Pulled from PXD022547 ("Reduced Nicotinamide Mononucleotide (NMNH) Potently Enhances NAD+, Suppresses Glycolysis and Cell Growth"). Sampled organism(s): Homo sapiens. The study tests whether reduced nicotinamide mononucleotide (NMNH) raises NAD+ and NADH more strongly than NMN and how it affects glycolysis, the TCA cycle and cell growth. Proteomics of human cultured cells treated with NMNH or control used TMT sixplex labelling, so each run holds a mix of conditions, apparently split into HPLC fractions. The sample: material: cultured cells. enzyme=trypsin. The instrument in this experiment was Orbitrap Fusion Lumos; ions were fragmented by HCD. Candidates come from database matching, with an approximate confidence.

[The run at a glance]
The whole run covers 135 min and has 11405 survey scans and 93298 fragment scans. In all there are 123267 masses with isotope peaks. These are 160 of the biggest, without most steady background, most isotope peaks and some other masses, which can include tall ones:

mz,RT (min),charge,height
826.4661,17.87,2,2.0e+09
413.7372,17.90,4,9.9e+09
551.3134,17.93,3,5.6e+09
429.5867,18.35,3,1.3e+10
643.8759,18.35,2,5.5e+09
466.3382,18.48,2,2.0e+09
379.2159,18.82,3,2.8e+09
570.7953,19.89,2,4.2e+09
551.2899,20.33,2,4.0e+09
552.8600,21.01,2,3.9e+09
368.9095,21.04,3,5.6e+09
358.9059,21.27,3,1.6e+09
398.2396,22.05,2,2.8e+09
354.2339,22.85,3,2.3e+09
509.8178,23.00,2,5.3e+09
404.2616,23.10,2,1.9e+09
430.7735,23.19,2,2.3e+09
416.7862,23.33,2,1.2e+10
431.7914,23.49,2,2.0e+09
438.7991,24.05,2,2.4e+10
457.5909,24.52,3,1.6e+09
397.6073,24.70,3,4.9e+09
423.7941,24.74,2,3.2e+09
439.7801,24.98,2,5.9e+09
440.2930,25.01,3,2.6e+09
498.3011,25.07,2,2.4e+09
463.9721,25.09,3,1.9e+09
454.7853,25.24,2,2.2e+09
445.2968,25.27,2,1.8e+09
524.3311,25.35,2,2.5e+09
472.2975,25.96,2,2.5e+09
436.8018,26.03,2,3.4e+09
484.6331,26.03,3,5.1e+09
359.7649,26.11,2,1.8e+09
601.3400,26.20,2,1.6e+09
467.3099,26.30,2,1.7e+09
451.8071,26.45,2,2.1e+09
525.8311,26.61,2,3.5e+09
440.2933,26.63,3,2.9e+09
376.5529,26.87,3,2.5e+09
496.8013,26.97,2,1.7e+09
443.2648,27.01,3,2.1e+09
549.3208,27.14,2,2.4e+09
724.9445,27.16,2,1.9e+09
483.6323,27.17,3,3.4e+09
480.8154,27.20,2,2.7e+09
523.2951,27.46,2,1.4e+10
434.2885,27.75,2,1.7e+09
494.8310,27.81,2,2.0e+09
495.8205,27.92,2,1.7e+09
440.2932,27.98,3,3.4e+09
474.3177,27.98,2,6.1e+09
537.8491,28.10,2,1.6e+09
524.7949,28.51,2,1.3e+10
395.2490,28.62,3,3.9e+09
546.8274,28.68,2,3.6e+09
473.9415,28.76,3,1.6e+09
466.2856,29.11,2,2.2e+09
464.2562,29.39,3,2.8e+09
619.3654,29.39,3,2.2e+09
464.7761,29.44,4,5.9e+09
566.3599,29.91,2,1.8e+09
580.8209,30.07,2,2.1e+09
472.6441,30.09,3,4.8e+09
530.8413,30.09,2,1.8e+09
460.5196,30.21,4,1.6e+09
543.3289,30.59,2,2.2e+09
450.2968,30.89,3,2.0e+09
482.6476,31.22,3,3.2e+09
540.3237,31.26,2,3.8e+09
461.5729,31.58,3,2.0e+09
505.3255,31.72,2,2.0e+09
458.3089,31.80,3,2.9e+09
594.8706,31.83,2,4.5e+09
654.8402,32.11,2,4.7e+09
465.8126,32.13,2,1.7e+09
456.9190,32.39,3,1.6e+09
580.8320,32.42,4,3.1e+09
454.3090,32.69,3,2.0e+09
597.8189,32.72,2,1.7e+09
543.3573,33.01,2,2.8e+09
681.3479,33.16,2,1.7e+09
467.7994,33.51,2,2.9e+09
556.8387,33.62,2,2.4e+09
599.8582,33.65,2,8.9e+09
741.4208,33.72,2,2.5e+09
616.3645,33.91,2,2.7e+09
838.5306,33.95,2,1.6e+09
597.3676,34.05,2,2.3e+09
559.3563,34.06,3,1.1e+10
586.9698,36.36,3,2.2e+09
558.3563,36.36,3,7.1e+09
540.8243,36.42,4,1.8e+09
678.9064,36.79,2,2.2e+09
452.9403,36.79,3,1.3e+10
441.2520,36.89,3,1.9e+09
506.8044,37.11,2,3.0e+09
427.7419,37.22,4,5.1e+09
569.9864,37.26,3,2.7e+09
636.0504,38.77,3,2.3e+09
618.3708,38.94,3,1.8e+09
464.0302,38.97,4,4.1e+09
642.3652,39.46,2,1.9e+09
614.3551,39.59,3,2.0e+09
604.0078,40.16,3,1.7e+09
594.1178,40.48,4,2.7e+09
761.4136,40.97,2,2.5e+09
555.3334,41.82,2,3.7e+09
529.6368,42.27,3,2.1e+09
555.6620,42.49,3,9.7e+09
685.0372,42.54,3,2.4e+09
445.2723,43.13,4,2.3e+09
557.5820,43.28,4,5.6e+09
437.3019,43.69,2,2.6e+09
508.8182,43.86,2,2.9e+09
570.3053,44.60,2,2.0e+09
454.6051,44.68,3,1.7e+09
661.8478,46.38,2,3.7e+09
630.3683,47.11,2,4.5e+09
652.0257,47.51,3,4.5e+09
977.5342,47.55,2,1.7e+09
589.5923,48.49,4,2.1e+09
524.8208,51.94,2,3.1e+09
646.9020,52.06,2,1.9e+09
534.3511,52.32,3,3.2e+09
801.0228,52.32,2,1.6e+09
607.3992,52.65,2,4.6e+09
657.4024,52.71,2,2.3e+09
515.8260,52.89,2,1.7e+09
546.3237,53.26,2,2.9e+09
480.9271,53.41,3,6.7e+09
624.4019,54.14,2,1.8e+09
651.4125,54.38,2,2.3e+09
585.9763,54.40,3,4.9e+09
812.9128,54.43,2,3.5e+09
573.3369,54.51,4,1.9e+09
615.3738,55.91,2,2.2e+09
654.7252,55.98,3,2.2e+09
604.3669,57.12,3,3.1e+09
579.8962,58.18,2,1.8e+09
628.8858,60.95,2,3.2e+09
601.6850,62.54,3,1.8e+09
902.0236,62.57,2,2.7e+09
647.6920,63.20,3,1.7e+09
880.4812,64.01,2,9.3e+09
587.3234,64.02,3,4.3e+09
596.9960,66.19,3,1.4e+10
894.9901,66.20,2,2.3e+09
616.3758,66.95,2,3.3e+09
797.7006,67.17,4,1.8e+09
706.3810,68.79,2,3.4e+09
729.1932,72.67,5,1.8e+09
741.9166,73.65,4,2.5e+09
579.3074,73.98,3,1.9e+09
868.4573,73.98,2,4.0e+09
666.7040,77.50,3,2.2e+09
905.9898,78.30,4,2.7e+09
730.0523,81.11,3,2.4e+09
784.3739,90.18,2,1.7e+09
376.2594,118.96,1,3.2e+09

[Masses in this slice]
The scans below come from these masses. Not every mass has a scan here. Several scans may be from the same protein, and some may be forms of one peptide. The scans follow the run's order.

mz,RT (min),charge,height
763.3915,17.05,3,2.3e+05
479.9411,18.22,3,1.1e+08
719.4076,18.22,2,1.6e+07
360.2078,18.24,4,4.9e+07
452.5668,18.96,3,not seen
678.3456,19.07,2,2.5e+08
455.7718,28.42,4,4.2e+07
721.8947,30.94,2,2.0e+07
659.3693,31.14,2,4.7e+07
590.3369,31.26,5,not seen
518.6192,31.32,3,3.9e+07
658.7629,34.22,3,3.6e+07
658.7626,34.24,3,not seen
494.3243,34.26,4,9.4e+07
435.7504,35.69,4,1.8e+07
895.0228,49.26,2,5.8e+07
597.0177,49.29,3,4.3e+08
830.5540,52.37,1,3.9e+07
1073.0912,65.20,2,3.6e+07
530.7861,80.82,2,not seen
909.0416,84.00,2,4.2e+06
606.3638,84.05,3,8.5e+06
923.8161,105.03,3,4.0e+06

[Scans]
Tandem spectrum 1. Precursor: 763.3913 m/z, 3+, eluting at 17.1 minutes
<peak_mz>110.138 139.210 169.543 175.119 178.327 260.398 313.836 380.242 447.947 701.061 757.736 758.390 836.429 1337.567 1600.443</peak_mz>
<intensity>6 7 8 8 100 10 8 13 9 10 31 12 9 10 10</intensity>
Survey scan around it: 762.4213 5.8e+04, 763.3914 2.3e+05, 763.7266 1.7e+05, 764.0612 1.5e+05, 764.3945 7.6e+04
First choice: unassigned

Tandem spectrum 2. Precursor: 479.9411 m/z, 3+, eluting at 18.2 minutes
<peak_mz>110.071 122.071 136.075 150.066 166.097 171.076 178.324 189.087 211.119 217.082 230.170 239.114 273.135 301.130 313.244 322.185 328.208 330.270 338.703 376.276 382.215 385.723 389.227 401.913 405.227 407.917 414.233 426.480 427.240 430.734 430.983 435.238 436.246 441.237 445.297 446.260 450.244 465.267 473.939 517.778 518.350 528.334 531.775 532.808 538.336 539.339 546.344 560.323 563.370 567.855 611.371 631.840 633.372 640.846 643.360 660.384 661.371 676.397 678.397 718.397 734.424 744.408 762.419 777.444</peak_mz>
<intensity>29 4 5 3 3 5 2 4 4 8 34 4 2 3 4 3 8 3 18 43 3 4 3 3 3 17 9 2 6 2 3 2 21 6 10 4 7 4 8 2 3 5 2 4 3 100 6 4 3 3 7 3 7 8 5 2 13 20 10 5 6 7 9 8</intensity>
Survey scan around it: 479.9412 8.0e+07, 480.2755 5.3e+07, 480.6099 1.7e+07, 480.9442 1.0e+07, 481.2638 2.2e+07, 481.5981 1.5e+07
First choice: TDSK[+229.1629]THYK[+229.1629] - 0.99
Assignments: 110.071 [immonium H], 136.075 [immonium Y], 189.087 [a2], 211.119 [int(TH-CO)], 217.082 [b2], 230.170 [tag ion], 239.114 [int(TH)], 273.135 [int(HY-CO)], 301.130 [int(HY)], 322.185 [b4-H2O(2+)], 338.703 [y3(2+)], 376.276 [y1], 389.227 [y4(2+)], 407.917 [y6(3+)], 441.237 [b6-H2O(2+)], 445.297 [int(SK[+229.1629])], 446.260 [y7(3+)], 450.244 [b6(2+)], 473.939 [prec-H2O(3+)], 528.334 [int(SK[+229.1629]T-H2O)], 531.775 [b7(2+)], 539.339 [y2], 546.344 [int(SK[+229.1629]T)], 560.323 [int(DSK[+229.1629])], 567.855 [y5(2+)], 611.371 [y6(2+)], 643.360 [b4-H2O], 661.371 [b4], 676.397 [y3], 734.424 [a5], 744.408 [b5-H2O], 762.419 [b5], 777.444 [y4]

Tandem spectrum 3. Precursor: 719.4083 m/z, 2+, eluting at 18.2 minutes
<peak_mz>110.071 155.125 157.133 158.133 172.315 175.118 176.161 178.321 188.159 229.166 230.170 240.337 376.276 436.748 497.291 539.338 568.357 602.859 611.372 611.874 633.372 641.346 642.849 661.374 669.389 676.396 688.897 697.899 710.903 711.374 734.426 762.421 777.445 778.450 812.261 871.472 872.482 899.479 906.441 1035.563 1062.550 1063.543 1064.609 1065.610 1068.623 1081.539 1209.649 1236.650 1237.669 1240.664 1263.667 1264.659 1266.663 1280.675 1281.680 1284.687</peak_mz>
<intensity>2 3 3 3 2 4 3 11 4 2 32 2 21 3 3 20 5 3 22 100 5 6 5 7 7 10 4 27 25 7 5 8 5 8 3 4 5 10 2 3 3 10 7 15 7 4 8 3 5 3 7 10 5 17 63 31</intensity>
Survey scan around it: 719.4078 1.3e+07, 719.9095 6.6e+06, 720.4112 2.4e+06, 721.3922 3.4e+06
The same neutral mass as scan 2, in a different charge state and at about the same time. Shared peaks include that scan's b4, b5, y1, y2, y3, y4 and y6(2+).
First choice: TDSK[+229.1629]THYK[+229.1629] - 0.98
Assignments: 110.071 [immonium H], 230.170 [tag ion], 376.276 [y1], 539.338 [y2], 602.859 [y6-NH3(2+)], 611.372 [y6(2+)], 661.374 [b4], 676.396 [y3], 710.903 [prec-NH3(2+)], 734.426 [a5], 762.421 [b5], 777.445 [y4], 899.479 [b6], 1062.550 [b7]

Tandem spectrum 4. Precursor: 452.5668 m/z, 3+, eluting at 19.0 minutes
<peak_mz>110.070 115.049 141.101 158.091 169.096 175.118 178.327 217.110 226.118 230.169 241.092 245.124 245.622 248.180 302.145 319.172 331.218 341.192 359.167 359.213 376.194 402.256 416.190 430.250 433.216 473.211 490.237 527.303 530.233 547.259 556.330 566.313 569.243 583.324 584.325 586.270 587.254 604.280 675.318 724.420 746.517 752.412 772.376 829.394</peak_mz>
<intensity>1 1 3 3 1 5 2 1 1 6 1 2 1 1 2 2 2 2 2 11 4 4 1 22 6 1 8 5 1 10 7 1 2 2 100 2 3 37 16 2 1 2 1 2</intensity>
First choice: [+229.1629]-EAPGPAGGGGGGSR - 0.99
Assignments: 115.049 [int(GG)], 141.101 [int(AP-CO)], 158.091 [y1-NH3], 169.096 [int(AP)], 175.118 [y1], 217.110 [y5(2+)], 226.118 [int(APG)], 230.169 [tag ion], 245.124 [y2-NH3], 245.622 [y6(2+)], 302.145 [y3-NH3], 319.172 [y3], 331.218 [a1], 359.167 [y4-NH3], 359.213 [b1], 376.194 [y4], 402.256 [a2], 416.190 [y5-NH3], 430.250 [b2], 433.216 [y5], 473.211 [y6-NH3], 490.237 [y6], 527.303 [b3], 530.233 [y7-NH3], 547.259 [y7], 556.330 [a4], 566.313 [b4-H2O], 584.325 [b4], 586.270 [y8-H2O], 587.254 [y8-NH3], 604.280 [y8], 675.318 [y9], 724.420 [a6], 752.412 [b6], 772.376 [y10], 829.394 [y11]

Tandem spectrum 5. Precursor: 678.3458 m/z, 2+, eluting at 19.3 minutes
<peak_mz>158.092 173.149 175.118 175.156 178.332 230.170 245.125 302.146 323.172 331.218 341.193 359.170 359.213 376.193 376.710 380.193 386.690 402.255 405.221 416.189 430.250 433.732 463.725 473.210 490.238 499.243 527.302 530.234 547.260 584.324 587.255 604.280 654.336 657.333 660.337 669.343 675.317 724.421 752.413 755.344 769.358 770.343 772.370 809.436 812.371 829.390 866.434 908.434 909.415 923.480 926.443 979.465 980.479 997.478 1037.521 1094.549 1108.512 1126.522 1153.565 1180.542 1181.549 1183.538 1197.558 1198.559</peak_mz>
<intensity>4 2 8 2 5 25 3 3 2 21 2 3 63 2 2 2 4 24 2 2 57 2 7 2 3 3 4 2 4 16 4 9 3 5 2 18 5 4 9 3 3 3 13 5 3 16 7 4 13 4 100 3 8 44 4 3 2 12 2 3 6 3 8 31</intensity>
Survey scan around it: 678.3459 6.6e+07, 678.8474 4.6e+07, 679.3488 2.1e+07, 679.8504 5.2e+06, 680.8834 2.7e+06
The same neutral mass as scan 4, at another charge and at about the same time. Recurring here: that scan's y1, y4, y6, y7, y8, y9, y10 and y11.
First choice: [+229.1629]-EAPGPAGGGGGGSR - 0.99
Assignments: 158.092 [y1-NH3], 175.118 [y1], 230.170 [tag ion], 245.125 [y2-NH3], 302.146 [y3-NH3], 323.172 [int(APGP)], 331.218 [a1], 359.170 [y4-NH3], 359.213 [b1], 376.193 [y4], 380.193 [int(PGPAG)], 386.690 [y10(2+)], 402.255 [a2], 416.189 [y5-NH3], 430.250 [b2], 463.725 [y12(2+)], 473.210 [y6-NH3], 490.238 [y6], 499.243 [y13(2+)], 527.302 [b3], 530.234 [y7-NH3], 547.260 [y7], 584.324 [b4], 587.255 [y8-NH3], 604.280 [y8], 669.343 [prec-H2O(2+)], 675.317 [y9], 724.421 [a6], 752.413 [b6], 755.344 [y10-NH3], 772.370 [y10], 809.436 [b7], 812.371 [y11-NH3], 829.390 [y11], 908.434 [y12-H2O], 909.415 [y12-NH3], 923.480 [b9], 926.443 [y12], 979.465 [y13-H2O], 997.478 [y13], 1037.521 [b11], 1094.549 [b12]

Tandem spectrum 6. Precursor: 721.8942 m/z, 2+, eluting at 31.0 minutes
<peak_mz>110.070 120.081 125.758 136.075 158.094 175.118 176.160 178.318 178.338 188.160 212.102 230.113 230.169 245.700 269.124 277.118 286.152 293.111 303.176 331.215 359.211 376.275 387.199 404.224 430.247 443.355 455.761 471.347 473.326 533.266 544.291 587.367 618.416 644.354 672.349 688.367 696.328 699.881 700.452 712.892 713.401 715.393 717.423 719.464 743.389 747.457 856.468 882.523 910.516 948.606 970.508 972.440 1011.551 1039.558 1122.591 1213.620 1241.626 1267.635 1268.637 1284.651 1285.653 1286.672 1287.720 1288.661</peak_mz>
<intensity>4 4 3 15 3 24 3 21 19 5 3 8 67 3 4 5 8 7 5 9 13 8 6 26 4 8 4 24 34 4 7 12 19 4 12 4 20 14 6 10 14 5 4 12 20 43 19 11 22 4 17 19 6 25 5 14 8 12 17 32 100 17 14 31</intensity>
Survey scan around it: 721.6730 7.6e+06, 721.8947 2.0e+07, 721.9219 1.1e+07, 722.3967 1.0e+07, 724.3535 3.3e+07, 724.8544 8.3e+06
First choice: K[+229.1629]IFEYETQR - 0.75; or [+229.1629]-KIFEYETQR - 0.20
The site of the modification is ambiguous.
Assignments, taking the likeliest candidate: 120.081 [immonium F], 136.075 [immonium Y], 158.094 [y1-NH3], 175.118 [y1], 230.169 [tag ion], 286.152 [y2-NH3], 303.176 [y2], 387.199 [y3-NH3], 404.224 [y3], 443.355 [a2], 455.761 [b5(2+)], 471.347 [b2], 533.266 [y4], 618.416 [b3], 696.328 [y5], 712.892 [prec-H2O(2+)], 713.401 [prec-H2O(2+) iso1], 719.464 [a4], 747.457 [b4], 882.523 [a5], 910.516 [b5], 972.440 [y7], 1039.558 [b6], 1122.591 [b7-H2O]

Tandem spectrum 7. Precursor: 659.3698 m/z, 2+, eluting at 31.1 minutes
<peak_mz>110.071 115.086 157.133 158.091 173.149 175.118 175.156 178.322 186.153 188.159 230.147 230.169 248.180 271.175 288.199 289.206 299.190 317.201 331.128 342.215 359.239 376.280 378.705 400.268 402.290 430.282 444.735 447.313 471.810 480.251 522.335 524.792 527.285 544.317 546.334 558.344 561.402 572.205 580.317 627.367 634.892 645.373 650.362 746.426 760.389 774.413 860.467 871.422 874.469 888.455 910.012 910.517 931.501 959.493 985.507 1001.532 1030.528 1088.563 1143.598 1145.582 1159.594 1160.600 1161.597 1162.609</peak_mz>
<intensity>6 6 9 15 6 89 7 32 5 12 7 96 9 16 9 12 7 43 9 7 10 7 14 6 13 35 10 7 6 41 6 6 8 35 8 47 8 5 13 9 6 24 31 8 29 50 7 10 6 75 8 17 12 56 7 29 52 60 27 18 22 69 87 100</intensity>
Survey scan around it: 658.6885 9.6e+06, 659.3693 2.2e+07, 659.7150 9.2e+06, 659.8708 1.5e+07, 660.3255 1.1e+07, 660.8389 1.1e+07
First choice: [+229.1629]-SLQSENAALR - 0.99
Assignments: 158.091 [y1-NH3], 175.118 [y1], 230.169 [tag ion], 271.175 [y2-NH3], 288.199 [y2], 289.206 [a1], 317.201 [b1], 342.215 [y3-NH3], 359.239 [y3], 402.290 [a2], 430.282 [b2], 527.285 [y5-NH3], 544.317 [y5], 558.344 [b3], 627.367 [b4-H2O], 645.373 [b4], 650.362 [prec-H2O(2+)], 760.389 [y7], 774.413 [b5], 860.467 [a6], 871.422 [b6-NH3], 888.455 [b6], 931.501 [a7], 959.493 [b7], 1001.532 [y9], 1030.528 [b8]

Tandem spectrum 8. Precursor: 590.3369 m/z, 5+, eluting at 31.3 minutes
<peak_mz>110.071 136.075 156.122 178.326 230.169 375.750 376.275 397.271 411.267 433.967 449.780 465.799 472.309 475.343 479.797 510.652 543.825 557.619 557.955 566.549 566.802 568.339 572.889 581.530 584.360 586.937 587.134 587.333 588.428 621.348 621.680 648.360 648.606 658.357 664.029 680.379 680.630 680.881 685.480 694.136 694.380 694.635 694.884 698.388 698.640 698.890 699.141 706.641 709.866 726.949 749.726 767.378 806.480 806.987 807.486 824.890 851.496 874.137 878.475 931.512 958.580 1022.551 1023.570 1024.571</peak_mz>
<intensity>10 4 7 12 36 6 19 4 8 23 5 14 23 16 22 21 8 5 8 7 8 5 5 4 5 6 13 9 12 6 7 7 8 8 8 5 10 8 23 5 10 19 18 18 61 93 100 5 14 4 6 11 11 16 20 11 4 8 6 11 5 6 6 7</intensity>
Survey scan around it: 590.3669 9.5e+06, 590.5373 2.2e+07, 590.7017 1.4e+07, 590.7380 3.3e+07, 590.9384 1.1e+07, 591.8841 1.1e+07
First choice: [+229.1629]-YK[+229.1629]AHQC[+57.0215]GDDDK[+229.1629]TRPLVK[+229.1629] - 0.99
Assignments: 110.071 [immonium H], 136.075 [immonium Y], 230.169 [tag ion], 375.750 [b2(2+)], 376.275 [y1], 411.267 [b3(2+)], 433.967 [y7(3+)], 472.309 [y8(3+)], 475.343 [y2], 479.797 [b4(2+)], 510.652 [y9(3+)], 543.825 [b5(2+)], 586.937 [prec-NH3(5+)], 587.134 [prec-NH3(5+) iso1], 587.333 [prec-NH3(5+) iso2], 588.428 [y3], 621.348 [y12(3+)], 621.680 [y12(3+) iso1], 664.029 [y13(3+)], 685.480 [y4], 709.866 [b8(2+)], 767.378 [b9(2+)], 824.890 [b10(2+)], 851.496 [y11(2+)], 931.512 [y12(2+)], 958.580 [b4]

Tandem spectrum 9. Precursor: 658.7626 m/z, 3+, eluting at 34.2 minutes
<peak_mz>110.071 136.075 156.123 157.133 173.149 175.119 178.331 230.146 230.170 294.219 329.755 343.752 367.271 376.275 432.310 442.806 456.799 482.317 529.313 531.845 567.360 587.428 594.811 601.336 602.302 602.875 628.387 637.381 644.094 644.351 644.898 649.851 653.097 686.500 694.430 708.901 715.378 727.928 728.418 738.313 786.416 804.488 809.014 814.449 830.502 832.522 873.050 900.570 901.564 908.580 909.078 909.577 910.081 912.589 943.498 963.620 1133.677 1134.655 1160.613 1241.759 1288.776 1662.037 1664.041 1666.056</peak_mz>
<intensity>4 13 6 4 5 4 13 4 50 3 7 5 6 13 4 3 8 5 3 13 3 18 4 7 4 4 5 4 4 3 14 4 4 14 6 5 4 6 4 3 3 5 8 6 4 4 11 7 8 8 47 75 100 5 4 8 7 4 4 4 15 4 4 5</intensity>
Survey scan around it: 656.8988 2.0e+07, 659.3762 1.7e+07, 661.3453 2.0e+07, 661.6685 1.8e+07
First choice: [+229.1629]-K[+229.1629]VPEVTEK[+229.1629]K[+229.1629] - 0.99
Assignments: 230.170 [tag ion], 294.219 [b1(2+)], 343.752 [b2(2+)], 367.271 [y2(2+)], 376.275 [y1], 456.799 [b4(2+)], 482.317 [y4(2+)], 531.845 [y5(2+)], 587.428 [b1], 644.898 [y7(2+)], 653.097 [prec-NH3(3+)], 686.500 [b2], 694.430 [y8(2+)], 912.589 [b4], 963.620 [y4], 1241.759 [b7], 1288.776 [y7]

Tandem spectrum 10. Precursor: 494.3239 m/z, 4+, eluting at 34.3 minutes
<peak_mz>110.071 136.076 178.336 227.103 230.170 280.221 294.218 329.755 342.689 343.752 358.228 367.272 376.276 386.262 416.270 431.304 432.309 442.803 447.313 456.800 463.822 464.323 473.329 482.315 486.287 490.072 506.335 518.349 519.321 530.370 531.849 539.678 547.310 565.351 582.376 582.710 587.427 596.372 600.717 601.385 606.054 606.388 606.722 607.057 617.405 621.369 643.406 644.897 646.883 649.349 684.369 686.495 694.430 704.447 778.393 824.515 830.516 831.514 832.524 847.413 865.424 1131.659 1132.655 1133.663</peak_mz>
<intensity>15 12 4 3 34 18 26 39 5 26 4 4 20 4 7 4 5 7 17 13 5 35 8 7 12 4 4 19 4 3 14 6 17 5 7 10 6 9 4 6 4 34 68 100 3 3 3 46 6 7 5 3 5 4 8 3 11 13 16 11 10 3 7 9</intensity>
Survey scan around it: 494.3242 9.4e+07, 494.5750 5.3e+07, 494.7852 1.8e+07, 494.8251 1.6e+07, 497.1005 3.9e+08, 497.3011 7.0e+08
The same neutral mass as scan 9, at another charge and at about the same time. Recurring here: that scan's b2(2+), b4(2+), y1, y2(2+), y4(2+), y5(2+), y7(2+) and y8(2+).
First choice: [+229.1629]-K[+229.1629]VPEVTEK[+229.1629]K[+229.1629] - 0.99
Assignments: 230.170 [tag ion], 294.218 [b1(2+)], 343.752 [b2(2+)], 367.272 [y2(2+)], 376.276 [y1], 456.800 [b4(2+)], 482.315 [y4(2+)], 490.072 [prec-NH3(4+)], 506.335 [b5(2+)], 531.849 [y5(2+)], 587.427 [b1], 596.372 [y6(2+)], 644.897 [y7(2+)], 686.495 [b2], 694.430 [y8(2+)]
Probably mixed in: [+229.1629]-QQYESVAAK[+229.1629], charge 3, m/z 494.62; its peaks: 447.313 [y2], 486.287 [b2], 518.349 [y3], 649.349 [b3], 704.447 [y5], 778.393 [b4], 865.424 [b5]

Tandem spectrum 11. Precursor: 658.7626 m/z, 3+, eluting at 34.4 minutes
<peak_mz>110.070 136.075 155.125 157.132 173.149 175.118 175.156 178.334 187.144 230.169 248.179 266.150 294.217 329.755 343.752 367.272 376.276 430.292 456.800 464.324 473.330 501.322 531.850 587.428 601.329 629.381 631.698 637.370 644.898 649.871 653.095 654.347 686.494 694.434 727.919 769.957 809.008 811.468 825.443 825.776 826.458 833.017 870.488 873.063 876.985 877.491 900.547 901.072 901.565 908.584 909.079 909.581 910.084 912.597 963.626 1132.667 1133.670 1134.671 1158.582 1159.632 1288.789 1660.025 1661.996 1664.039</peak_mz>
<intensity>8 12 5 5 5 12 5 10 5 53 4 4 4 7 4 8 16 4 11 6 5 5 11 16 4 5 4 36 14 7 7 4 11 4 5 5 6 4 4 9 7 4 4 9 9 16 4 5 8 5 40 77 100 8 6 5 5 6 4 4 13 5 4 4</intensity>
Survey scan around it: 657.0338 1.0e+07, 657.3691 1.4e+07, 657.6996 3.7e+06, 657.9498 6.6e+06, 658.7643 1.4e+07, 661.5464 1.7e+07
Same precursor as scan 9 and at about the same time. Recurring here: that scan's b4(2+), y1, y2(2+), y4, y5(2+), y7, y7(2+) and y8(2+).
First choice: [+229.1629]-K[+229.1629]VPEVTEK[+229.1629]K[+229.1629] - 0.99
Assignments: 230.169 [tag ion], 294.217 [b1(2+)], 343.752 [b2(2+)], 367.272 [y2(2+)], 376.276 [y1], 456.800 [b4(2+)], 531.850 [y5(2+)], 587.428 [b1], 644.898 [y7(2+)], 653.095 [prec-NH3(3+)], 686.494 [b2], 694.434 [y8(2+)], 912.597 [b4], 963.626 [y4], 1288.789 [y7]

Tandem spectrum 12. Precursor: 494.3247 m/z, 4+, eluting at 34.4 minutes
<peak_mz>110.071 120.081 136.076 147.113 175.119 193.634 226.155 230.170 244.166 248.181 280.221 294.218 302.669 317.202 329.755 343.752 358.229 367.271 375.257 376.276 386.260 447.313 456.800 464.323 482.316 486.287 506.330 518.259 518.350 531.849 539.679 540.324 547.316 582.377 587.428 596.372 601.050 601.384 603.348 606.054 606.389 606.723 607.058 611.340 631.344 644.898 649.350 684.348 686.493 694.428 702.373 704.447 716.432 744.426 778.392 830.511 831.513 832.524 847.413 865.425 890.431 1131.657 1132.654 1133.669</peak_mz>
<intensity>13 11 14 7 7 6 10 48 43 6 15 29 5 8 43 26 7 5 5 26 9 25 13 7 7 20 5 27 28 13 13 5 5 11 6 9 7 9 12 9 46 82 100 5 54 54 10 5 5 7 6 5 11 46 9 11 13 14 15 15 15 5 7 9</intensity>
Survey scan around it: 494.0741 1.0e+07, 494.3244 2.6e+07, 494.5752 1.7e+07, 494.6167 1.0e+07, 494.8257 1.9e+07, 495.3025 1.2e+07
The same precursor as scan 10 and at about the same time. The peaks in common include that scan's b5(2+), y1, y2(2+), y4(2+), y5(2+), y6(2+), y7(2+) and y8(2+).
First choice: [+229.1629]-K[+229.1629]VPEVTEK[+229.1629]K[+229.1629] - 0.99
Assignments: 230.170 [tag ion], 294.218 [b1(2+)], 343.752 [b2(2+)], 367.271 [y2(2+)], 376.276 [y1], 456.800 [b4(2+)], 482.316 [y4(2+)], 506.330 [b5(2+)], 531.849 [y5(2+)], 587.428 [b1], 596.372 [y6(2+)], 644.898 [y7(2+)], 686.493 [b2], 694.428 [y8(2+)]
Probably mixed in: [+229.1629]-QQYESVAAK[+229.1629], charge 3, m/z 494.62; its peaks: 447.313 [y2], 486.287 [b2], 518.350 [y3], 649.350 [b3], 704.447 [y5], 778.392 [b4], 865.425 [b5]

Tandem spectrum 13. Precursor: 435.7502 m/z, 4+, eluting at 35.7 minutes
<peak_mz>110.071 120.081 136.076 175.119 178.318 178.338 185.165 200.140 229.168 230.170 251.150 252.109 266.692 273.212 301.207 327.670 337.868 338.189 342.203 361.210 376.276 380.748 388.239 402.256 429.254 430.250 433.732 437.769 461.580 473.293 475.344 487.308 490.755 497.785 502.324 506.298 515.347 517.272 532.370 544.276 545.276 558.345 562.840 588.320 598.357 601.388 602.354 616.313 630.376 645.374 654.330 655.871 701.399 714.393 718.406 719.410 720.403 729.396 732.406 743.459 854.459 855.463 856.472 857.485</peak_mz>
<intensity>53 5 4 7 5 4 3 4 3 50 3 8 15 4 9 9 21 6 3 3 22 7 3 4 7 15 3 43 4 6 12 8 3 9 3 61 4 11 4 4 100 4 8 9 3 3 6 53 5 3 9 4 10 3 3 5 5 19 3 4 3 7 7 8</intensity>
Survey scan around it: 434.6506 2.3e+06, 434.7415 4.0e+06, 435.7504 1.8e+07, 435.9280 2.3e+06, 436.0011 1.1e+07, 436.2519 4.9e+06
First choice: [+229.1629]-AEDALHNLDRK[+229.1629] - 0.99
Assignments: 110.071 [immonium H], 230.170 [tag ion], 251.150 [int(LH)], 252.109 [int(HN)], 266.692 [y2(2+)], 273.212 [a1], 301.207 [b1], 337.868 [y6(3+)], 376.276 [y1], 380.748 [y4(2+)], 402.256 [a2], 429.254 [y5-NH3(2+)], 430.250 [b2], 433.732 [b6(2+)], 437.769 [y5(2+)], 490.755 [b7(2+)], 497.785 [y6-NH3(2+)], 506.298 [y6(2+)], 515.347 [y2-NH3], 545.276 [b3], 562.840 [y7(2+)], 588.320 [a4], 598.357 [y8(2+)], 616.313 [b4], 630.376 [y3-NH3], 655.871 [y9(2+)], 701.399 [a5], 729.396 [b5], 743.459 [y4-NH3]

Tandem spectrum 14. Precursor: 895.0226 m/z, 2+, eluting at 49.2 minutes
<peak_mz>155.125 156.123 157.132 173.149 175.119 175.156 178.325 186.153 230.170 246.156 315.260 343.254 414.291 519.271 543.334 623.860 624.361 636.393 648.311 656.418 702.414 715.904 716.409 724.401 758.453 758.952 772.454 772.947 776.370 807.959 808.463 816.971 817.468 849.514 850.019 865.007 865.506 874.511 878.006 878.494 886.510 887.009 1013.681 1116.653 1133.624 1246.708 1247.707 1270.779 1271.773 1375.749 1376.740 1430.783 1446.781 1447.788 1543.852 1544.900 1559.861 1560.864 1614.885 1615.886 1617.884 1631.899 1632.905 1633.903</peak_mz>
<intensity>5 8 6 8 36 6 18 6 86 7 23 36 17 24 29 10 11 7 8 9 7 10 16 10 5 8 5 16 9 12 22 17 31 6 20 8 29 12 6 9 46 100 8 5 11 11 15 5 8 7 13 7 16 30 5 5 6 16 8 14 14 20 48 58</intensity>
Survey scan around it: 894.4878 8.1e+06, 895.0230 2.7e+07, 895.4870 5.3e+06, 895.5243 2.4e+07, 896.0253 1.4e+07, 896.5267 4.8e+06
First choice: [+229.1629]-LAELK[+229.1629]QEC[+57.0215]LAR - 0.99
Assignments: 175.119 [y1], 230.170 [tag ion], 246.156 [y2], 315.260 [a1], 343.254 [b1], 414.291 [b2], 519.271 [y4], 543.334 [b3], 623.860 [y8(2+)], 624.361 [y8(2+) iso1], 648.311 [y5], 656.418 [b4], 715.904 [b8(2+)], 716.409 [b8(2+) iso1], 772.454 [b9(2+)], 776.370 [y6], 807.959 [b10(2+)], 808.463 [b10(2+) iso1], 886.510 [prec-NH3(2+)], 1013.681 [b5], 1133.624 [y7], 1246.708 [y8], 1247.707 [y8 iso1], 1270.779 [b7], 1375.749 [y9], 1430.783 [b8], 1446.781 [y10]

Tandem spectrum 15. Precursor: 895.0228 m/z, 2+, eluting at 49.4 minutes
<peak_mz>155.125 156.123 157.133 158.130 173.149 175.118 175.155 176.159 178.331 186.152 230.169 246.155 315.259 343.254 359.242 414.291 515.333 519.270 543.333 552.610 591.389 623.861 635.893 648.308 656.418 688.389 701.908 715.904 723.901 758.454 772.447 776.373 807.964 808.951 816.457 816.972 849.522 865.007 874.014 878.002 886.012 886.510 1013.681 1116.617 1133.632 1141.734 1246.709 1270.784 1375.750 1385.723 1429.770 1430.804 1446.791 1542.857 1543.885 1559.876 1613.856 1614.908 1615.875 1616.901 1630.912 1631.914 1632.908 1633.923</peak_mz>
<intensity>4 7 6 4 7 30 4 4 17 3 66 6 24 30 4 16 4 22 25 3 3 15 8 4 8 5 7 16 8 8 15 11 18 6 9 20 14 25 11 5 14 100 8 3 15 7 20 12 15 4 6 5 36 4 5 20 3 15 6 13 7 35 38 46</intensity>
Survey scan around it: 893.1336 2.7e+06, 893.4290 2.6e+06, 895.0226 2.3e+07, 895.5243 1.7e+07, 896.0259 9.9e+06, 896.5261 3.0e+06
The same precursor as scan 14 and at about the same time. Recurring here: scan 14's y4, y5, y6, y7, y8, y8(2+), y9 and y10.
First choice: [+229.1629]-LAELK[+229.1629]QEC[+57.0215]LAR - 0.99
Assignments: 175.118 [y1], 230.169 [tag ion], 246.155 [y2], 315.259 [a1], 343.254 [b1], 359.242 [y3], 414.291 [b2], 515.333 [a3], 519.270 [y4], 543.333 [b3], 623.861 [y8(2+)], 635.893 [b7(2+)], 648.308 [y5], 656.418 [b4], 688.389 [y9(2+)], 715.904 [b8(2+)], 723.901 [y10(2+)], 772.447 [b9(2+)], 776.373 [y6], 807.964 [b10(2+)], 886.012 [prec-H2O(2+)], 886.510 [prec-NH3(2+)], 1013.681 [b5], 1116.617 [y7-NH3], 1133.632 [y7], 1141.734 [b6], 1246.709 [y8], 1270.784 [b7], 1375.750 [y9], 1429.770 [y10-NH3], 1430.804 [b8], 1446.791 [y10], 1543.885 [b9], 1614.908 [b10]

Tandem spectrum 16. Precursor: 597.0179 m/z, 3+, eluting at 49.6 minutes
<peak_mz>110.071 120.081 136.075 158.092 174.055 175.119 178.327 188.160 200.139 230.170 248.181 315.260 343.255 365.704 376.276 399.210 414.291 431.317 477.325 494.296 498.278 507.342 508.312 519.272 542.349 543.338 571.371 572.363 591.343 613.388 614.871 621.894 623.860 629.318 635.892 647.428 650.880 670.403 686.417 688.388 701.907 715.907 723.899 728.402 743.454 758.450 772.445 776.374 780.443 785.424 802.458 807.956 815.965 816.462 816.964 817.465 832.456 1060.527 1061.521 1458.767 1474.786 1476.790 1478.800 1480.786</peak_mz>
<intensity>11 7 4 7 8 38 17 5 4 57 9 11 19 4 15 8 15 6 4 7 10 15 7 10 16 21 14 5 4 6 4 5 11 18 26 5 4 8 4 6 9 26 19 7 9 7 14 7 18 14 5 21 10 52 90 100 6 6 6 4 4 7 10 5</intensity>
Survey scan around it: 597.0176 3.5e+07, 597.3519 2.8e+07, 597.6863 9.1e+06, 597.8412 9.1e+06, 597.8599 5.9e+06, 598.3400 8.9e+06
Same neutral mass as scan 15, in a different charge state and at about the same time. Shared peaks include that scan's b8(2+), b9(2+), y1, y4, y6, y8(2+), y9(2+) and y10(2+).
First choice: [+229.1629]-LAELK[+229.1629]QEC[+57.0215]LAR - 0.99
Assignments: 158.092 [y1-NH3], 175.119 [y1], 230.170 [tag ion], 315.260 [a1], 343.255 [b1], 414.291 [b2], 507.342 [b5(2+)], 519.272 [y4], 543.338 [b3], 571.371 [b6(2+)], 591.343 [prec-NH3(3+)], 623.860 [y8(2+)], 635.892 [b7(2+)], 688.388 [y9(2+)], 715.907 [b8(2+)], 723.899 [y10(2+)], 772.445 [b9(2+)], 776.374 [y6]

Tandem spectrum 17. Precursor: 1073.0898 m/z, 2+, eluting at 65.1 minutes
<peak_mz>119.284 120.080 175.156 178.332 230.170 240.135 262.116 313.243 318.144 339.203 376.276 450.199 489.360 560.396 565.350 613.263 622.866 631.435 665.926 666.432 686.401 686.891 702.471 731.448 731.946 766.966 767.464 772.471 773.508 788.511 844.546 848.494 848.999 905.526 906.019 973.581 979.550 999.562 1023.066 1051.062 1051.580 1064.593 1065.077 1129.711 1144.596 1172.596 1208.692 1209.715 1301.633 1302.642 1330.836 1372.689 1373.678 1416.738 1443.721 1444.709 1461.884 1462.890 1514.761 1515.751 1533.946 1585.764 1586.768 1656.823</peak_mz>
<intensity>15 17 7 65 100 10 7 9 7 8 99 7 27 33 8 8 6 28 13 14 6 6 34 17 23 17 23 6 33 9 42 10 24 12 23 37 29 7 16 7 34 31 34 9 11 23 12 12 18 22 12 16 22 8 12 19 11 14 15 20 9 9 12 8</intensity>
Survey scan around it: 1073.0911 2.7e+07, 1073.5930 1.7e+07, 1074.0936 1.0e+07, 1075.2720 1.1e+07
First choice: [+229.1629]-REM[+15.9949]EAQQAALDPALK[+229.1629] - 0.90
Assignments: 230.170 [tag ion], 376.276 [y1], 489.360 [y2], 560.396 [y3], 772.471 [y5], 1064.593 [prec-NH3(2+)], 1585.764 [b12], 1586.768 [b12 iso1], 1656.823 [b13]

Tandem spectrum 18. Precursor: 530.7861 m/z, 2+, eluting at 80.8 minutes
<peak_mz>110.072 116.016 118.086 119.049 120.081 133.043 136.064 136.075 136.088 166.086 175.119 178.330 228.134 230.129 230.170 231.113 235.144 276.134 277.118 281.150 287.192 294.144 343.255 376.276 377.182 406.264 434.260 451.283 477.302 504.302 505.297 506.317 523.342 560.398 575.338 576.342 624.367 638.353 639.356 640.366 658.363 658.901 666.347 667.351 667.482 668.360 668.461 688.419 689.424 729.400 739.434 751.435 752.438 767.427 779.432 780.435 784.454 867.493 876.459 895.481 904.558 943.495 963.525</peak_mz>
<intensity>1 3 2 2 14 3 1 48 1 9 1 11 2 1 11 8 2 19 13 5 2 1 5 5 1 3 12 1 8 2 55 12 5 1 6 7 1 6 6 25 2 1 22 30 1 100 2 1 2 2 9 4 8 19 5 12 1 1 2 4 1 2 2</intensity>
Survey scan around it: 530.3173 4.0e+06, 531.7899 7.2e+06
First choice: [+229.1629]-GFAYVQF - 0.98
Assignments: 120.081 [immonium F], 136.075 [immonium Y], 166.086 [y1], 228.134 [int(VQ)], 230.170 [tag ion], 276.134 [y2-H2O], 277.118 [y2-NH3], 287.192 [b1], 294.144 [y2], 406.264 [a2], 434.260 [b2], 477.302 [a3], 505.297 [b3], 640.366 [a4], 668.360 [b4], 739.434 [a5], 767.427 [b5], 867.493 [a6], 895.481 [b6]

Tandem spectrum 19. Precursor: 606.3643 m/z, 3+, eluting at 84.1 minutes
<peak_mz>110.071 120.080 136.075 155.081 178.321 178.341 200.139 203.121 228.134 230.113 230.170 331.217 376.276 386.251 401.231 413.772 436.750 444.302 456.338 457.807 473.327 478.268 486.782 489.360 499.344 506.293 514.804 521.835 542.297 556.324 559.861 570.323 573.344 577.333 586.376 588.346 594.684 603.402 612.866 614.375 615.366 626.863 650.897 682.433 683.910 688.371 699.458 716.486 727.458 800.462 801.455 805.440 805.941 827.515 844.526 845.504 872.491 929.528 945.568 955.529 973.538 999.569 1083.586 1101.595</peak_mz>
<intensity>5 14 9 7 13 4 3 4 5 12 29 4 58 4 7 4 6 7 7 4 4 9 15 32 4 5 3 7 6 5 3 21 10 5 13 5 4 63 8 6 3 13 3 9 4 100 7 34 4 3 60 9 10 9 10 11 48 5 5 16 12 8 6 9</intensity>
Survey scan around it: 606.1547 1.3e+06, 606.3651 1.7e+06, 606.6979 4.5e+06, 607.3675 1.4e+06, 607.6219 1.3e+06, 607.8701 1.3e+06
First choice: [+229.1629]-TIEDLATQLNLK[+229.1629] - 0.99
Assignments: 200.139 [int(LN-CO)], 228.134 [int(LN)], 230.113 [int(TQ)], 230.170 [tag ion], 331.217 [b1], 376.276 [y1], 444.302 [b2], 489.360 [y2], 573.344 [b3], 586.376 [y3-NH3], 603.402 [y3], 688.371 [b4], 699.458 [y4-NH3], 716.486 [y4], 801.455 [b5], 827.515 [y5-NH3], 872.491 [b6], 955.529 [b7-H2O], 973.538 [b7], 1083.586 [b8-H2O], 1101.595 [b8]

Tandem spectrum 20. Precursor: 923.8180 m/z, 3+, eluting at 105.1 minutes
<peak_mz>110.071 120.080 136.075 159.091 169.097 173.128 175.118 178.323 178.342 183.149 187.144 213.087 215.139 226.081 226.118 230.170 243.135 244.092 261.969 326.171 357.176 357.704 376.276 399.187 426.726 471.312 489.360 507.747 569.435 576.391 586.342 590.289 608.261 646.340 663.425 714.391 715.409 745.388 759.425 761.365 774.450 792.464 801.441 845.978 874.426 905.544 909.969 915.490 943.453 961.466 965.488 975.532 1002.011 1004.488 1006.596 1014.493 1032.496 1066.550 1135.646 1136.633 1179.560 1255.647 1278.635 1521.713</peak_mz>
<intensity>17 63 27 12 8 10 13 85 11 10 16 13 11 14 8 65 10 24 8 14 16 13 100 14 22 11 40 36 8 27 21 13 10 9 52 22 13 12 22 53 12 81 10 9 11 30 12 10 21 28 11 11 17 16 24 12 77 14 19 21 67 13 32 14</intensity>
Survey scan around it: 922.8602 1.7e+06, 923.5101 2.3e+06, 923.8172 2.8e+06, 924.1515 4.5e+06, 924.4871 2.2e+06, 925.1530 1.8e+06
First choice: [+229.1629]-QLDQC[+57.0215]SAFVNEIETIESSLK[+229.1629] - 0.99
Assignments: 120.080 [immonium F], 187.144 [int(TI-CO)], 215.139 [int(TI)], 230.170 [tag ion], 243.135 [int(EI)], 244.092 [int(DQ)], 357.176 [int(LDQ)], 376.276 [y1], 471.312 [b2], 489.360 [y2], 576.391 [y3], 586.342 [b3], 663.425 [y4], 714.391 [b4], 774.450 [y5-H2O], 792.464 [y5], 874.426 [b5], 905.544 [y6], 943.453 [b6-H2O], 961.466 [b6], 1006.596 [y7], 1014.493 [b7-H2O], 1032.496 [b7], 1135.646 [y8], 1179.560 [b8], 1278.635 [b9], 1521.713 [b11]

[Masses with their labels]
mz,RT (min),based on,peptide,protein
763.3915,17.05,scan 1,unknown,-
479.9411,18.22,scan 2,TDSK[+229.1629]THYK[+229.1629],SRSF10
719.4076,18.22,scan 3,TDSK[+229.1629]THYK[+229.1629],SRSF10
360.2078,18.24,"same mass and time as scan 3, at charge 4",TDSK[+229.1629]THYK[+229.1629],SRSF10
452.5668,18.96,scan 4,[+229.1629]-EAPGPAGGGGGGSR,TRIR
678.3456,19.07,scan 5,[+229.1629]-EAPGPAGGGGGGSR,TRIR
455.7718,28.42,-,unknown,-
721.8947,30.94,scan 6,K[+229.1629]IFEYETQR (site uncertain),EMD
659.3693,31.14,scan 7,[+229.1629]-SLQSENAALR,CUX1
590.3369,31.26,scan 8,[+229.1629]-YK[+229.1629]AHQC[+57.0215]GDDDK[+229.1629]TRPLVK[+229.1629],TRIR
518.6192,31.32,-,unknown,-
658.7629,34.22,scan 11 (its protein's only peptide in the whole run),[+229.1629]-K[+229.1629]VPEVTEK[+229.1629]K[+229.1629],CHLSN (rests on one peptide)
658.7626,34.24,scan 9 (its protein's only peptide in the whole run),[+229.1629]-K[+229.1629]VPEVTEK[+229.1629]K[+229.1629],CHLSN (rests on one peptide)
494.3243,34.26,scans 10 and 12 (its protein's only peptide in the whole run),[+229.1629]-K[+229.1629]VPEVTEK[+229.1629]K[+229.1629],CHLSN (rests on one peptide)
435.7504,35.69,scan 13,[+229.1629]-AEDALHNLDRK[+229.1629],SRSF10
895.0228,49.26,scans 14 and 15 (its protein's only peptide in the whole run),[+229.1629]-LAELK[+229.1629]QEC[+57.0215]LAR,SARNP (rests on one peptide)
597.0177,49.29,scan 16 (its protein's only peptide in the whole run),[+229.1629]-LAELK[+229.1629]QEC[+57.0215]LAR,SARNP (rests on one peptide)
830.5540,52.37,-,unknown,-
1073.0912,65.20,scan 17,[+229.1629]-REM[+15.9949]EAQQAALDPALK[+229.1629],CUX1
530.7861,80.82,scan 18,[+229.1629]-GFAYVQF,SRSF10 (or a close relative)
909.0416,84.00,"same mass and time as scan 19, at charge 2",[+229.1629]-TIEDLATQLNLK[+229.1629],CUX1
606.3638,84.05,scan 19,[+229.1629]-TIEDLATQLNLK[+229.1629],CUX1
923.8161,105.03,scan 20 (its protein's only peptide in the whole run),[+229.1629]-QLDQC[+57.0215]SAFVNEIETIESSLK[+229.1629],UTRN (rests on one peptide)

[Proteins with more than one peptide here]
- Scans 2, 3, 13 and 18: 3 peptides of Serine/arginine-rich splicing factor 10 (SRSF10, O75494). These scans cover residues 52-58, 64-74 and 211-218 of its 262 residues. 1 of the peptides could also come from a close relative.
- Scans 4, 5 and 8: 2 peptides of Telomerase RNA component interacting RNase (TRIR, Q9BQ61). These scans cover residues 14-27 and 160-176 of its 176 residues.
- Scans 7, 17 and 19: 3 peptides of Homeobox protein cut-like 1 (CUX1, P39880). These scans cover residues 391-400, 715-729 and 1273-1284 of its 1505 residues.